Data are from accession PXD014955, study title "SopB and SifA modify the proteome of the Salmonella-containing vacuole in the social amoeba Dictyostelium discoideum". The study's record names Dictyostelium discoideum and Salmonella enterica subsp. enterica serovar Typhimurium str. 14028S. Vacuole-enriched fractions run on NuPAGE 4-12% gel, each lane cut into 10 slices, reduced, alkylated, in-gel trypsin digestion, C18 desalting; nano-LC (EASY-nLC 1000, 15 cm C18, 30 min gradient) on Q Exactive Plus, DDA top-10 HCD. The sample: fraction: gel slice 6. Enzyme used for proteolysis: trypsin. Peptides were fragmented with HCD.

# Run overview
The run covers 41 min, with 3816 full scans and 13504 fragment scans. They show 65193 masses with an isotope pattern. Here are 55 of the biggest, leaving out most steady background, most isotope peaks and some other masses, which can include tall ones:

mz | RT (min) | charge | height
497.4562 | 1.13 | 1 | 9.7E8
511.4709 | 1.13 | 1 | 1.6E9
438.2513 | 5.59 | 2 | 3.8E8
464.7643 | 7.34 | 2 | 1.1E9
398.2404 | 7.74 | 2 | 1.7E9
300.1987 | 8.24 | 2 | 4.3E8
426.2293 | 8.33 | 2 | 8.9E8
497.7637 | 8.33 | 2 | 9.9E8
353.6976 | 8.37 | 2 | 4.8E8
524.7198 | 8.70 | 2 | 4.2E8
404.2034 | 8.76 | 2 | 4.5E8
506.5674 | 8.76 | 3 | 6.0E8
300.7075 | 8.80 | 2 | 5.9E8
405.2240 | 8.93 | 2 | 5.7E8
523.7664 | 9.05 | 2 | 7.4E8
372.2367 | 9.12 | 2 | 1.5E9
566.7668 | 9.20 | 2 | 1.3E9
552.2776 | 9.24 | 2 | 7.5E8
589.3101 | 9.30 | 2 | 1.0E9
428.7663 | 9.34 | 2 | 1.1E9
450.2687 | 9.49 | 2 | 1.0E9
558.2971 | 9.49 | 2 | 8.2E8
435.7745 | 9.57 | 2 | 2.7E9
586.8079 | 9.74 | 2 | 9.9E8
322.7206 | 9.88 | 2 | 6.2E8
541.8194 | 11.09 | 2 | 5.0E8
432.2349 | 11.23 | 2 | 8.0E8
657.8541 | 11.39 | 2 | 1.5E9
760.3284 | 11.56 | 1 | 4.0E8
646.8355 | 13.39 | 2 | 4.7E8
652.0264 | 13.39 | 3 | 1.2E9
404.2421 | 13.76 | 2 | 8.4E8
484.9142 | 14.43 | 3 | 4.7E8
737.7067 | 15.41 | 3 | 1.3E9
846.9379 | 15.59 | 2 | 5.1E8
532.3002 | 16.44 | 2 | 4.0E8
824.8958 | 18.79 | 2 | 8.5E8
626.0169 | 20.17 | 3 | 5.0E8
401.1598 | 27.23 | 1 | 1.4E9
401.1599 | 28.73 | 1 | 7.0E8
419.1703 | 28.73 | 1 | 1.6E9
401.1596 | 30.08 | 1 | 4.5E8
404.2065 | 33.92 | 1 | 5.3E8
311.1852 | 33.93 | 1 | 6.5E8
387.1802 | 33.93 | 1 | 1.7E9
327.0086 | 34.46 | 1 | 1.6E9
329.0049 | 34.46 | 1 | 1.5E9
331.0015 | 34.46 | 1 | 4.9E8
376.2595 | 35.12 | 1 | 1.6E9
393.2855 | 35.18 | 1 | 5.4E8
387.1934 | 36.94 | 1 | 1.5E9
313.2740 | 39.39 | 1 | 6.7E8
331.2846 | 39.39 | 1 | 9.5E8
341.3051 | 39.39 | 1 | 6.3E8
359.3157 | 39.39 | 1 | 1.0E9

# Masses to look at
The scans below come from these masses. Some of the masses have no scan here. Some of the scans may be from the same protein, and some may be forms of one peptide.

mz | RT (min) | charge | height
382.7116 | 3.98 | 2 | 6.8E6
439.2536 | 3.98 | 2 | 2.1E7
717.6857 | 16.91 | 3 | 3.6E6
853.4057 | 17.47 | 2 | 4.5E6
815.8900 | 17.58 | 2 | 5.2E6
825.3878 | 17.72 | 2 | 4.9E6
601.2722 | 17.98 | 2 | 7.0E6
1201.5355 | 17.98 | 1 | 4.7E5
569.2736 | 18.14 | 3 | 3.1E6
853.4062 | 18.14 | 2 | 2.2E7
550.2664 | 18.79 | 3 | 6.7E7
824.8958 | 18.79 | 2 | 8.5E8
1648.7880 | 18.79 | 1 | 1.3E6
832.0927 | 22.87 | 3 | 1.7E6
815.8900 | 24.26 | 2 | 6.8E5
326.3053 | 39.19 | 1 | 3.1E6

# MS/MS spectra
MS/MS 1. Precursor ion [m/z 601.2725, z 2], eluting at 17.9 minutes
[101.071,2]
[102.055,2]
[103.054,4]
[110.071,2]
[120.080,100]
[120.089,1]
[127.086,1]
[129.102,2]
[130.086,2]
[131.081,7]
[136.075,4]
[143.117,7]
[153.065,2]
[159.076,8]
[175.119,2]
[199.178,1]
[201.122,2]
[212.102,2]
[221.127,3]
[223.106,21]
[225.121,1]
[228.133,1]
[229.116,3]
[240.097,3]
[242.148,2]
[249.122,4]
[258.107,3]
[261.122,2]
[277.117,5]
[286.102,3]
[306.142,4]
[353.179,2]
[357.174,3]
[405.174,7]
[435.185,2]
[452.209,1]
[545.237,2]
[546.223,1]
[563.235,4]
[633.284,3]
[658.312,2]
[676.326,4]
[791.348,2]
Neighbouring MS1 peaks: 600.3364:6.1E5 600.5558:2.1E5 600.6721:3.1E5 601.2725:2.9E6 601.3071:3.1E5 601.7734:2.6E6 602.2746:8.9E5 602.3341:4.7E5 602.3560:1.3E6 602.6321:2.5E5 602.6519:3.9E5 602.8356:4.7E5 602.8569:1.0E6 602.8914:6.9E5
Peak assignments: 223.106 is y2 | 159.076 is b2 | 306.142 is b3 | 435.185 is b4 | 563.235 is b5 | 676.326 is b6 | 791.348 is b7 | 545.237 is b5-H2O | 546.223 is b5-NH3 | 658.312 is b6-H2O | 131.081 is a2 | 201.122 is internal-LD-CO | 221.127 is internal-TF-CO | 229.116 is internal-LD | 240.097 is internal-EQ-H2O | 242.148 is internal-QL | 249.122 is internal-TF | 258.107 is internal-EQ | 277.117 is internal-FE | 357.174 is internal-QLD | 405.174 is internal-FEQ | 101.071 is Imm-Q | 102.055 is Imm-E | 120.080 is Imm-F
Top candidate: SAFEQLDSTFG
Confidence: 99%
Close rivals: -
Protein: Large ribosomal subunit protein uL4 (rpl4, Q54Z69)

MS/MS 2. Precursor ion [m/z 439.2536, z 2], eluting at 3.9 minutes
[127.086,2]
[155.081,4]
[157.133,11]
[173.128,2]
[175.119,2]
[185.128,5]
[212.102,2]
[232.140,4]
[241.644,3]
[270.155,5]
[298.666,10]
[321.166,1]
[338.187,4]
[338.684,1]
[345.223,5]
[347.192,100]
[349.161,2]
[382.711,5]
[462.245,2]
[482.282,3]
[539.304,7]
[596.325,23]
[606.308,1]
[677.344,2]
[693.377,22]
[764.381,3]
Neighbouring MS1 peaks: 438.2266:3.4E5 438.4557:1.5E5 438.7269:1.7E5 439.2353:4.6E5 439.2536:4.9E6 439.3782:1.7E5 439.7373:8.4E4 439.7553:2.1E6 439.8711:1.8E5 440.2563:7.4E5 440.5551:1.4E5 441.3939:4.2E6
Peak assignments: 175.119 is y1 | 232.140 is y2 | 345.223 is y3 | 482.282 is y4 | 241.644 is y4++ | 539.304 is y5 | 270.155 is y5++ | 596.325 is y6 | 298.666 is y6++ | 693.377 is y7 | 347.192 is y7++ | 382.711 is y8++ | 185.128 is b2 | 157.133 is a2 | 127.086 is internal-PG-CO | 155.081 is internal-PG | 212.102 is internal-PGG | 349.161 is internal-PGGH | 462.245 is internal-PGGHL
Top candidate: LAPGGHLGR
Confidence: 99%
Close rivals: -
Protein: Large ribosomal subunit protein uL4 (rpl4, Q54Z69)

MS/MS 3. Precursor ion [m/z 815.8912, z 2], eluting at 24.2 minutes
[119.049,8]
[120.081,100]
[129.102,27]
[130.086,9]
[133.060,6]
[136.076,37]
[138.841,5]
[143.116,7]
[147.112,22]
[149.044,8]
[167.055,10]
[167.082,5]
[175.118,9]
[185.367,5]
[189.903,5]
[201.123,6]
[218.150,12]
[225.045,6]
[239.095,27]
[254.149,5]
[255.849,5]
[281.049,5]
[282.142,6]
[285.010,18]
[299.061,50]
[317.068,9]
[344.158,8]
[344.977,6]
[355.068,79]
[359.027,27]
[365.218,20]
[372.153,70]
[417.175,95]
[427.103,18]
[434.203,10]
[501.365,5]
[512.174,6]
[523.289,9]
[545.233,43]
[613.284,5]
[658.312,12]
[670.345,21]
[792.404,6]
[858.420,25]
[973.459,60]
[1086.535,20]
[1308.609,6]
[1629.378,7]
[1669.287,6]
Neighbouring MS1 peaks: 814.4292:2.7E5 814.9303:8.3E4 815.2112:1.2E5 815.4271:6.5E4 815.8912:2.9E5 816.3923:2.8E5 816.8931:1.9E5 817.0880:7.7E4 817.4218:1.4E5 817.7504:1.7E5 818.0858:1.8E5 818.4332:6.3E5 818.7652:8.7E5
Peak assignments: 147.112 is y1 | 218.150 is y2 | 365.218 is y3 | 523.289 is y5 | 670.345 is y6 | 858.420 is y8 | 973.459 is y9 | 1086.535 is y10 | 417.175 is b4 | 545.233 is b5 | 658.312 is b6 | 129.102 is y1-H2O | 130.086 is y1-NH3 | 201.123 is y2-NH3 | 1308.609 is y12-NH3 | 120.081 is Imm-F
Top candidate: SAFE(-h2o)QLDSTFGTFAK
Confidence: 60%
Close rivals: S(-h2o)AFEQLDSTFGTFAK, 30%
Positional isomers that this scan does not fully resolve.
Protein: Large ribosomal subunit protein uL4 (rpl4, Q54Z69)

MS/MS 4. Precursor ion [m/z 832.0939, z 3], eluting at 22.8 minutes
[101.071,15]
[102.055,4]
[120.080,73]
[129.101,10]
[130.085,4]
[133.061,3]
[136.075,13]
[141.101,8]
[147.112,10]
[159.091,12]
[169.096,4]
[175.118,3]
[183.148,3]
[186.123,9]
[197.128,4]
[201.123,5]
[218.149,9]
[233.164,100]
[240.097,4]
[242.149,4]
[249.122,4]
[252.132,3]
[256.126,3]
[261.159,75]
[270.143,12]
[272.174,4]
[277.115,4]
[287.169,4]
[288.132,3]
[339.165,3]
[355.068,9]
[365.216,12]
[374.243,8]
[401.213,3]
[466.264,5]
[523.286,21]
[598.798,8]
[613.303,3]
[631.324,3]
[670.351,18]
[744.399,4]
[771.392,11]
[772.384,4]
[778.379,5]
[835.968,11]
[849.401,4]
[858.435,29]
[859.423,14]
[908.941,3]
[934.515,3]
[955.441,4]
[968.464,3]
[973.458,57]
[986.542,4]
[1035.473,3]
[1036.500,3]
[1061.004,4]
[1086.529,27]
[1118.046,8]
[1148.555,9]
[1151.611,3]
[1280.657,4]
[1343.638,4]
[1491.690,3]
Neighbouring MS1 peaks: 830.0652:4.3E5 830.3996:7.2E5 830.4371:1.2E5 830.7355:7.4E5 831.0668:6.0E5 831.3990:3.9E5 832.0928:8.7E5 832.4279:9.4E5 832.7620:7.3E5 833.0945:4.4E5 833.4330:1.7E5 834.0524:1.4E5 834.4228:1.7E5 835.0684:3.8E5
Peak assignments: 147.112 is y1 | 218.149 is y2 | 365.216 is y3 | 466.264 is y4 | 523.286 is y5 | 670.351 is y6 | 771.392 is y7 | 858.435 is y8 | 973.458 is y9 | 1086.529 is y10 | 1343.638 is y12 | 1061.004 is y18++ | 261.159 is b2 | 374.243 is b3 | 1151.611 is b9 | 1280.657 is b10 | 129.101 is y1-H2O | 130.085 is y1-NH3 | 201.123 is y2-NH3 | 955.441 is y9-H2O | 598.798 is y11-H2O++ | 772.384 is y14-H2O++ | 908.941 is y16-NH3++ | 986.542 is b8-H2O | 233.164 is a2 | 242.149 is internal-QL | 249.122 is internal-TF | 277.115 is internal-FE | 287.169 is internal-TK(cam) | 288.132 is internal-WT | 401.213 is internal-IWT | 101.071 is Imm-Q | 102.055 is Imm-E | 120.080 is Imm-F | 159.091 is Imm-W
Top candidate: FIIWTK(cam)SAFEQLDSTFGTFAK
Confidence: 70%
Close rivals: anything else, 30%
Protein: Large ribosomal subunit protein uL4 (rpl4, Q54Z69), if the peptide is right

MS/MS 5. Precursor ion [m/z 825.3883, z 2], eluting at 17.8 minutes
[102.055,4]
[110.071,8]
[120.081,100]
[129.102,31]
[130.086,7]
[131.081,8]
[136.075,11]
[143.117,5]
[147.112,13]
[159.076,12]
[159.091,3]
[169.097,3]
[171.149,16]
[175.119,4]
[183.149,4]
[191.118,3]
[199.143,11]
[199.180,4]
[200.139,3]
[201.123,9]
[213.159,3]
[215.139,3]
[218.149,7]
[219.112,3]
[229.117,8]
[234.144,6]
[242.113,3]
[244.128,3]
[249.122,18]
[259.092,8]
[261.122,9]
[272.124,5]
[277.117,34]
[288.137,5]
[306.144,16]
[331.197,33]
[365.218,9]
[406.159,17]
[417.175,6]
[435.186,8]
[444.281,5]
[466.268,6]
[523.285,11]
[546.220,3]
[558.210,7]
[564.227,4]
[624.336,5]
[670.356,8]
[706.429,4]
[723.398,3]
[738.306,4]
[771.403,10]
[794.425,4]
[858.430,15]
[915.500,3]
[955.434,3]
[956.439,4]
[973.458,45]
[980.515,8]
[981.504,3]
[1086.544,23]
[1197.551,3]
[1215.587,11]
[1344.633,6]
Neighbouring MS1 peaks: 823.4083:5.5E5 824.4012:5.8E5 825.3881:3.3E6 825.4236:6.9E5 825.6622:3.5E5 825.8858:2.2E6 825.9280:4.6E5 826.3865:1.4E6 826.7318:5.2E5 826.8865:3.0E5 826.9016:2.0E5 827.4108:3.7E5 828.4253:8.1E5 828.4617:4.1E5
Relative to scan 1, this peptide measures about 448.23 Da heavier. Recurring here: scan 1's b2, b3 and b4.
Peak assignments: 147.112 is y1 | 218.149 is y2 | 365.218 is y3 | 466.268 is y4 | 523.285 is y5 | 670.356 is y6 | 771.403 is y7 | 858.430 is y8 | 973.458 is y9 | 1086.544 is y10 | 1215.587 is y11 | 1344.633 is y12 | 159.076 is b2 | 306.144 is b3 | 435.186 is b4 | 564.227 is b5 | 129.102 is y1-H2O | 130.086 is y1-NH3 | 200.139 is y2-H2O | 201.123 is y2-NH3 | 956.439 is y9-NH3 | 288.137 is b3-H2O | 417.175 is b4-H2O | 546.220 is b5-H2O | 131.081 is a2 | 191.118 is internal-AF-CO | 219.112 is internal-AF | 229.117 is internal-LD | 249.122 is internal-TF | 259.092 is internal-EQ(deam) | 277.117 is internal-FE | 406.159 is internal-FEQ(deam) | 102.055 is Imm-E | 120.081 is Imm-F
Top candidate: SAFEQ(deam)LDSTFGTFAK
Confidence: 99%
Close rivals: -
Protein: Large ribosomal subunit protein uL4 (rpl4, Q54Z69)

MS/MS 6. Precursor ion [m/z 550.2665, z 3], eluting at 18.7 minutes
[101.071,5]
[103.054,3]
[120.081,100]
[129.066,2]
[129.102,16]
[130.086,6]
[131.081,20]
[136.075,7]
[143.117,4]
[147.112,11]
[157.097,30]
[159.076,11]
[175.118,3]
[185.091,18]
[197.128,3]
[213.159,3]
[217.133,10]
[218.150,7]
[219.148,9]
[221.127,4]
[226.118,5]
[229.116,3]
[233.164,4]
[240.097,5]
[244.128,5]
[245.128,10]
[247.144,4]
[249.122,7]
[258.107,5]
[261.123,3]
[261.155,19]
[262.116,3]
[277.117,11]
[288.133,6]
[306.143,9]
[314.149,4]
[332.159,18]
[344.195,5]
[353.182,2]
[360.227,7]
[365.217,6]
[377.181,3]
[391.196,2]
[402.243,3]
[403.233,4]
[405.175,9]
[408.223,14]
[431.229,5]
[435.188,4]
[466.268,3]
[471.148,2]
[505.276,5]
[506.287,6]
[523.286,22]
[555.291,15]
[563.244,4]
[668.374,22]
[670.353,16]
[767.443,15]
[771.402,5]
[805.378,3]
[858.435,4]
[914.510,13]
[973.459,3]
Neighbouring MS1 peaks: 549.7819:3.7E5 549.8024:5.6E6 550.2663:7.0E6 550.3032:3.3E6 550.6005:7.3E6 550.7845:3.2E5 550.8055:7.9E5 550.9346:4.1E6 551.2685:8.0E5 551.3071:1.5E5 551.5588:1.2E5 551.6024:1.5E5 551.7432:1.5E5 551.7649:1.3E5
Relative to scan 5, the neutral mass is about 0.98 Da lighter. Shared peaks include scan 5's y2, y3, y4, y5, y6, y7, y8 and y9. Moved by the same mass: scan 5's b5 to 563.244.
Peak assignments: 147.112 is y1 | 218.150 is y2 | 365.217 is y3 | 466.268 is y4 | 523.286 is y5 | 670.353 is y6 | 771.402 is y7 | 858.435 is y8 | 973.459 is y9 | 159.076 is b2 | 306.143 is b3 | 435.188 is b4 | 563.244 is b5 | 129.102 is y1-H2O | 130.086 is y1-NH3 | 505.276 is y5-H2O | 288.133 is b3-H2O | 131.081 is a2 | 221.127 is internal-TF-CO | 229.116 is internal-LD | 240.097 is internal-EQ-H2O | 249.122 is internal-TF | 258.107 is internal-EQ | 277.117 is internal-FE | 377.181 is internal-GTFA | 405.175 is internal-FEQ | 101.071 is Imm-Q | 120.081 is Imm-F
Top candidate: SAFEQLDSTFGTFAK
Confidence: 99%
Close rivals: -
Protein: Large ribosomal subunit protein uL4 (rpl4, Q54Z69)

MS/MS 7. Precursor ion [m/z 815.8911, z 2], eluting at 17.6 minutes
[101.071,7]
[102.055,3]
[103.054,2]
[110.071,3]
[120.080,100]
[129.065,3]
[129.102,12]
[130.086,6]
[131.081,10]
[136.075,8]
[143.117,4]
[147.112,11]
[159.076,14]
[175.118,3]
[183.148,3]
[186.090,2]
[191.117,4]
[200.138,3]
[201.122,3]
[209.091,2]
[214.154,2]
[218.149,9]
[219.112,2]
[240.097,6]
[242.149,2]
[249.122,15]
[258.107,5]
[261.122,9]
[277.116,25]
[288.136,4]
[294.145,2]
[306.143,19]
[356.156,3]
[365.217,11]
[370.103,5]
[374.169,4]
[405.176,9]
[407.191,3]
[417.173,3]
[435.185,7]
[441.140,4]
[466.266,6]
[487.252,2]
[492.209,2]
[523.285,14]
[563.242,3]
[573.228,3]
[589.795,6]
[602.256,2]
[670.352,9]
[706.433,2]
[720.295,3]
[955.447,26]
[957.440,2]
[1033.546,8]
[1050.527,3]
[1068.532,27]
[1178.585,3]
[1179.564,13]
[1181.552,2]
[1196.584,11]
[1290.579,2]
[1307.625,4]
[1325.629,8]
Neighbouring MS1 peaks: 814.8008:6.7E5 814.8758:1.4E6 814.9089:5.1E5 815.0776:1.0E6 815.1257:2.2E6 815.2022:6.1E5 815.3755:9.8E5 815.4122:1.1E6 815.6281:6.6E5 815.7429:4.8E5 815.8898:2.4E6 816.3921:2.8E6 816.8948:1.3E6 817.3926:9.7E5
Compared with scan 6, this peptide measures about 18.01 Da lighter. The peaks in common include that scan's b4, b5, y1, y2, y3, y4, y5 and y6. Shifted by that mass: scan 6's y9 to 955.447.
Peak assignments: 147.112 is y1 | 218.149 is y2 | 365.217 is y3 | 466.266 is y4 | 523.285 is y5 | 670.352 is y6 | 955.447 is y9 | 1068.532 is y10 | 1196.584 is y11 | 1325.629 is y12 | 159.076 is b2 | 306.143 is b3 | 435.185 is b4 | 563.242 is b5 | 129.102 is y1-H2O | 130.086 is y1-NH3 | 200.138 is y2-H2O | 201.122 is y2-NH3 | 1050.527 is y10-H2O | 1178.585 is y11-H2O | 1179.564 is y11-NH3 | 589.795 is y11-H2O++ | 1307.625 is y12-H2O | 288.136 is b3-H2O | 417.173 is b4-H2O | 131.081 is a2 | 407.191 is a4 | 191.117 is internal-AF-CO | 214.154 is internal-QL-CO | 219.112 is internal-AF | 240.097 is internal-EQ-H2O | 242.149 is internal-QL | 249.122 is internal-TF | 258.107 is internal-EQ | 277.116 is internal-FE | 405.176 is internal-FEQ | 101.071 is Imm-Q | 102.055 is Imm-E | 120.080 is Imm-F
Top candidate: SAFEQLD(-h2o)STFGTFAK
Confidence: 60%
Close rivals: SAFEQLDST(-h2o)FGTFAK, 15%; SAFEQLDS(-h2o)TFGTFAK, 15%
Positional isomers that this scan does not fully resolve.
Protein: Large ribosomal subunit protein uL4 (rpl4, Q54Z69)

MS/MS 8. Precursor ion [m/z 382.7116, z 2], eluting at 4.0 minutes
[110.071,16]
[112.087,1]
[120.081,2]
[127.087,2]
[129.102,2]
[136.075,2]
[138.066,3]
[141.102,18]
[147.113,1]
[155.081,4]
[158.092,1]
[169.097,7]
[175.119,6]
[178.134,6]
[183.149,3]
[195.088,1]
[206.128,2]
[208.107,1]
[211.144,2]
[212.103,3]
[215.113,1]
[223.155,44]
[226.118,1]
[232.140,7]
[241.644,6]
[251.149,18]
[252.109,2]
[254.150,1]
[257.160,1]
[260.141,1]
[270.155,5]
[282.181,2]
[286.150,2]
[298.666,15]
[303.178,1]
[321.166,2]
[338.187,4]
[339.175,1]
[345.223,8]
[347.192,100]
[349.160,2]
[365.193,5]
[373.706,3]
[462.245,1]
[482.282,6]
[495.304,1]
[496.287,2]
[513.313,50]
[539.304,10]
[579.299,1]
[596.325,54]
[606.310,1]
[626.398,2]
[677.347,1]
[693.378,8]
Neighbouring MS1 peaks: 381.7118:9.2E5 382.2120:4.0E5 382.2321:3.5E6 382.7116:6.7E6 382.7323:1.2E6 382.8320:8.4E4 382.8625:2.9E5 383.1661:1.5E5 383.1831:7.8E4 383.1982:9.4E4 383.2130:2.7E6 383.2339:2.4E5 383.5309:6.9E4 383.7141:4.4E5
Compared with scan 2, this peptide measures about 113.08 Da lighter. The two peak together, so the shorter may have broken off the longer in the ion source. Recurring here: scan 2's y4, y4++, y5, y5++, y6, y6++, y7 and y7++.
Peak assignments: 175.119 is y1 | 232.140 is y2 | 345.223 is y3 | 482.282 is y4 | 241.644 is y4++ | 539.304 is y5 | 270.155 is y5++ | 596.325 is y6 | 298.666 is y6++ | 693.378 is y7 | 347.192 is y7++ | 169.097 is b2 | 226.118 is b3 | 158.092 is y1-NH3 | 215.113 is y2-NH3 | 579.299 is y6-NH3 | 208.107 is b3-H2O | 141.102 is a2 | 373.706 is parent-H2O++ | 127.087 is internal-PG-CO | 155.081 is internal-PG | 195.088 is internal-GH | 212.103 is internal-PGG | 223.155 is internal-HL-CO | 251.149 is internal-HL | 252.109 is internal-GGH | 349.160 is internal-PGGH | 365.193 is internal-GGHL | 462.245 is internal-PGGHL | 110.071 is Imm-H | 112.087 is Imm-R-NH3
Top candidate: APGGHLGR
Confidence: 99%
Close rivals: -
Protein: Large ribosomal subunit protein uL4 (rpl4, Q54Z69)

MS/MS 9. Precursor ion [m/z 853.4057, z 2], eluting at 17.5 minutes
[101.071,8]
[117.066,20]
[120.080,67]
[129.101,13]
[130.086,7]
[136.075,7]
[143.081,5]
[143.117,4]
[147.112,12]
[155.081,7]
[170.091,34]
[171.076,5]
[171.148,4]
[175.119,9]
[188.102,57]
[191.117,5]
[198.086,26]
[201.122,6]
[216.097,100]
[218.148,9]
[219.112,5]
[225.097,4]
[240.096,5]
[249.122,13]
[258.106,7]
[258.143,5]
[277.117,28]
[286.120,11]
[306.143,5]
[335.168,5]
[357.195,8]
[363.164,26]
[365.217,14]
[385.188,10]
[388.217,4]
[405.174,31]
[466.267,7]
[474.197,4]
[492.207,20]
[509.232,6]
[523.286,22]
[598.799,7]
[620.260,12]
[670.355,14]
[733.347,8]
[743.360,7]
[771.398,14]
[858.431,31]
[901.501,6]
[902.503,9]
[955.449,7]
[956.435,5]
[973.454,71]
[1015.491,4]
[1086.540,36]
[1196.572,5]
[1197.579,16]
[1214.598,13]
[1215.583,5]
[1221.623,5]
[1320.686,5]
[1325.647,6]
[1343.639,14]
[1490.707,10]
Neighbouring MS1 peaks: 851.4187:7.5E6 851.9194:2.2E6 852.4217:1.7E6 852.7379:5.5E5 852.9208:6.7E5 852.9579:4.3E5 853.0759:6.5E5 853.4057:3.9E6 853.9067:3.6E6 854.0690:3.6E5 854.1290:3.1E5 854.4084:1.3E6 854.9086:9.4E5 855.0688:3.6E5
Relative to scan 6, the neutral mass is about 57.02 Da heavier. Shared peaks include that scan's y2, y3, y4, y5, y6, y7, y8 and y9. Shifted by that mass: that scan's b2 to 216.097, b3 to 363.164, b4 to 492.207, b5 to 620.260.
Peak assignments: 147.112 is y1 | 218.148 is y2 | 365.217 is y3 | 466.267 is y4 | 523.286 is y5 | 670.355 is y6 | 771.398 is y7 | 858.431 is y8 | 973.454 is y9 | 1086.540 is y10 | 1214.598 is y11 | 1343.639 is y12 | 1490.707 is y13 | 216.097 is b2 | 363.164 is b3 | 492.207 is b4 | 620.260 is b5 | 733.347 is b6 | 129.101 is y1-H2O | 130.086 is y1-NH3 | 201.122 is y2-NH3 | 955.449 is y9-H2O | 956.435 is y9-NH3 | 1197.579 is y11-NH3 | 598.799 is y11-H2O++ | 198.086 is b2-H2O | 474.197 is b4-H2O | 117.066 is a1 | 188.102 is a2 | 335.168 is a3 | 191.117 is internal-AF-CO | 219.112 is internal-AF | 240.096 is internal-EQ-H2O | 249.122 is internal-TF | 258.106 is internal-EQ | 277.117 is internal-FE | 306.143 is internal-TFG | 405.174 is internal-FEQ | 101.071 is Imm-Q | 120.080 is Imm-F
Top candidate: (cam)-SAFEQLDSTFGTFAK
Confidence: 70%
Close rivals: anything else, 30%
Protein: Large ribosomal subunit protein uL4 (rpl4, Q54Z69), if the peptide is right

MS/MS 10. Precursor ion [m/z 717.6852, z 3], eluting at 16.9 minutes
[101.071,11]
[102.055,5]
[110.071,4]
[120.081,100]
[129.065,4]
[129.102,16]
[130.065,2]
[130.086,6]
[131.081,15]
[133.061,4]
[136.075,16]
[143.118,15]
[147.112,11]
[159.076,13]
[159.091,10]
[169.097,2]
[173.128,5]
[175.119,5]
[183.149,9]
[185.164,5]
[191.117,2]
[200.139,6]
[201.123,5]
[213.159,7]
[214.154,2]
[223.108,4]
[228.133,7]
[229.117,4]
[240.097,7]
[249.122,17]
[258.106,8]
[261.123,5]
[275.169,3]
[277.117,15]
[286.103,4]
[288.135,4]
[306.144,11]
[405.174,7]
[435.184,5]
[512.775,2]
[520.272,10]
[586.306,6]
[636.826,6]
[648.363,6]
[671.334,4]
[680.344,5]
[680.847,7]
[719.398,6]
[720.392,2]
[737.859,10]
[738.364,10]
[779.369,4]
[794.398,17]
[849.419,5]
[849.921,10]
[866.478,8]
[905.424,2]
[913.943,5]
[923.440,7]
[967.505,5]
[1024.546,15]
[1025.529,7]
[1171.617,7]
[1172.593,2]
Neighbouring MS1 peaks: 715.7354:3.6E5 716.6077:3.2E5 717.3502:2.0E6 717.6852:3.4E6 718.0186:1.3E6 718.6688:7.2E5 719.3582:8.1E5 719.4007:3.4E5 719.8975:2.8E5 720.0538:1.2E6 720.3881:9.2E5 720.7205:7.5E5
Peak assignments: 147.112 is y1 | 275.169 is y2 | 520.272 is y5 | 648.363 is y6 | 719.398 is y7 | 866.478 is y8 | 967.505 is y9 | 1024.546 is y10 | 512.775 is y10++ | 1171.617 is y11 | 586.306 is y11++ | 636.826 is y12++ | 680.344 is y13++ | 737.859 is y14++ | 794.398 is y15++ | 159.076 is b2 | 306.144 is b3 | 435.184 is b4 | 129.102 is y1-H2O | 130.086 is y1-NH3 | 671.334 is y13-H2O++ | 849.419 is y16-H2O++ | 849.921 is y16-NH3++ | 913.943 is y17-H2O++ | 288.135 is b3-H2O | 131.081 is a2 | 200.139 is internal-AK | 201.123 is internal-LD-CO | 229.117 is internal-LD | 240.097 is internal-EQ-H2O | 249.122 is internal-TF | 258.106 is internal-EQ | 277.117 is internal-FE | 405.174 is internal-FEQ | 101.071 is Imm-Q | 102.055 is Imm-E | 120.081 is Imm-F | 680.847 is y13++ M+1 | 738.364 is y14++ M+1
Top candidate: SAFEQLDSTFGTFAKSSAQK picked at isotope +1
Confidence: 99%
Close rivals: -
Protein: Large ribosomal subunit protein uL4 (rpl4, Q54Z69)

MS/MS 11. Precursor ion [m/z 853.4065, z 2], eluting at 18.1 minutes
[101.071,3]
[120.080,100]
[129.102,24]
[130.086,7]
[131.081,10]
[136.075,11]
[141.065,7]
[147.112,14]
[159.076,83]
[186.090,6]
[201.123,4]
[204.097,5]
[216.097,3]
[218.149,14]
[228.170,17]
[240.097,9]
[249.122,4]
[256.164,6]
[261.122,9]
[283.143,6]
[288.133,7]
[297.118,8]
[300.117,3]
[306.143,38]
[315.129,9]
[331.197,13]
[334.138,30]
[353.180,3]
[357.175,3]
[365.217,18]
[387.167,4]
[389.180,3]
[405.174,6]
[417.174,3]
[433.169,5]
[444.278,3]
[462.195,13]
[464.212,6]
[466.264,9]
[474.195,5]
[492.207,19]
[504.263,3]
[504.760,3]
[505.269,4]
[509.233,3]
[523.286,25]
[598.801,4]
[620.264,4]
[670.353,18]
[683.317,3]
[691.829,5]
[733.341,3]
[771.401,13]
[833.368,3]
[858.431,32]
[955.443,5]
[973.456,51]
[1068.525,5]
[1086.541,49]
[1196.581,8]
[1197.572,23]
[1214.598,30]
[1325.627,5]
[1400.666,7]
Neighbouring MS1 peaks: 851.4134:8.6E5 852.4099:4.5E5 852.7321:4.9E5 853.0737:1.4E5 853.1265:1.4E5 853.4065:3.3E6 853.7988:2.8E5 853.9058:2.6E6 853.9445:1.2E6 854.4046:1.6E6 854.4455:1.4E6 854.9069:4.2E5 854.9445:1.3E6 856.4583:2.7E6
Relative to scan 6, the neutral mass is about 57.02 Da heavier. The peaks in common include that scan's y2, y3, y4, y5, y6, y7, y8 and y9. Moved by the same mass: scan 6's b4 to 492.207, b5 to 620.264.
Peak assignments: 147.112 is y1 | 218.149 is y2 | 365.217 is y3 | 466.264 is y4 | 523.286 is y5 | 670.353 is y6 | 771.401 is y7 | 858.431 is y8 | 973.456 is y9 | 1086.541 is y10 | 1214.598 is y11 | 1400.666 is y12 | 159.076 is b2 | 306.143 is b3 | 492.207 is b4 | 620.264 is b5 | 733.341 is b6 | 129.102 is y1-H2O | 130.086 is y1-NH3 | 201.123 is y2-NH3 | 955.443 is y9-H2O | 1068.525 is y10-H2O | 1196.581 is y11-H2O | 1197.572 is y11-NH3 | 598.801 is y11-H2O++ | 691.829 is y12-H2O++ | 141.065 is b2-H2O | 288.133 is b3-H2O | 474.195 is b4-H2O | 131.081 is a2 | 464.212 is a4 | 249.122 is internal-TF | 297.118 is internal-E(cam)Q-H2O | 315.129 is internal-E(cam)Q | 334.138 is internal-FE(cam) | 357.175 is internal-QLD | 387.167 is internal-AFE(cam)-H2O | 405.174 is internal-AFE(cam) | 462.195 is internal-FE(cam)Q | 101.071 is Imm-Q | 120.080 is Imm-F
Top candidate: SAFE(cam)QLDSTFGTFAK
Confidence: 90%
Close rivals: -
Protein: Large ribosomal subunit protein uL4 (rpl4, Q54Z69)

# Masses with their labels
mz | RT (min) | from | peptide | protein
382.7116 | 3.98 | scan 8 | APGGHLGR | rpl4
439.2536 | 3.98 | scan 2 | LAPGGHLGR | rpl4
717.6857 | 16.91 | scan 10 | SAFEQLDSTFGTFAKSSAQK picked at isotope +1 | rpl4
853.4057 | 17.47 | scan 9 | (cam)-SAFEQLDSTFGTFAK (uncertain) | rpl4, if the peptide is right
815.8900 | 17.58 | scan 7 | SAFEQLD(-h2o)STFGTFAK (site uncertain) | rpl4
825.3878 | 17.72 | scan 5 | SAFEQ(deam)LDSTFGTFAK | rpl4
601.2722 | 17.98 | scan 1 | SAFEQLDSTFG | rpl4
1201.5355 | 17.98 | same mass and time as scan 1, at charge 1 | SAFEQLDSTFG | rpl4
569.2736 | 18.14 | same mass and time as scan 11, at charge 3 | SAFE(cam)QLDSTFGTFAK | rpl4
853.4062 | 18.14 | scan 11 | SAFE(cam)QLDSTFGTFAK | rpl4
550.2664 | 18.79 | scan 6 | SAFEQLDSTFGTFAK | rpl4
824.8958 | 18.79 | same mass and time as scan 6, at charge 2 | SAFEQLDSTFGTFAK | rpl4
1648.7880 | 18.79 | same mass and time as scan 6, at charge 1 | SAFEQLDSTFGTFAK | rpl4
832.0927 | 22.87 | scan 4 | FIIWTK(cam)SAFEQLDSTFGTFAK (uncertain) | rpl4, if the peptide is right
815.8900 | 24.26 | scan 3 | SAFE(-h2o)QLDSTFGTFAK (site uncertain) | rpl4
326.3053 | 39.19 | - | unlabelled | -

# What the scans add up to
- Scans 1, 2, 3, 5, 6, 7, 8, 10 and 11: 5 peptides of Large ribosomal subunit protein uL4 (rpl4, Q54Z69). These scans cover residues 239-247 and 254-273 of its 369 residues. Scans 4 and 9 may belong here too.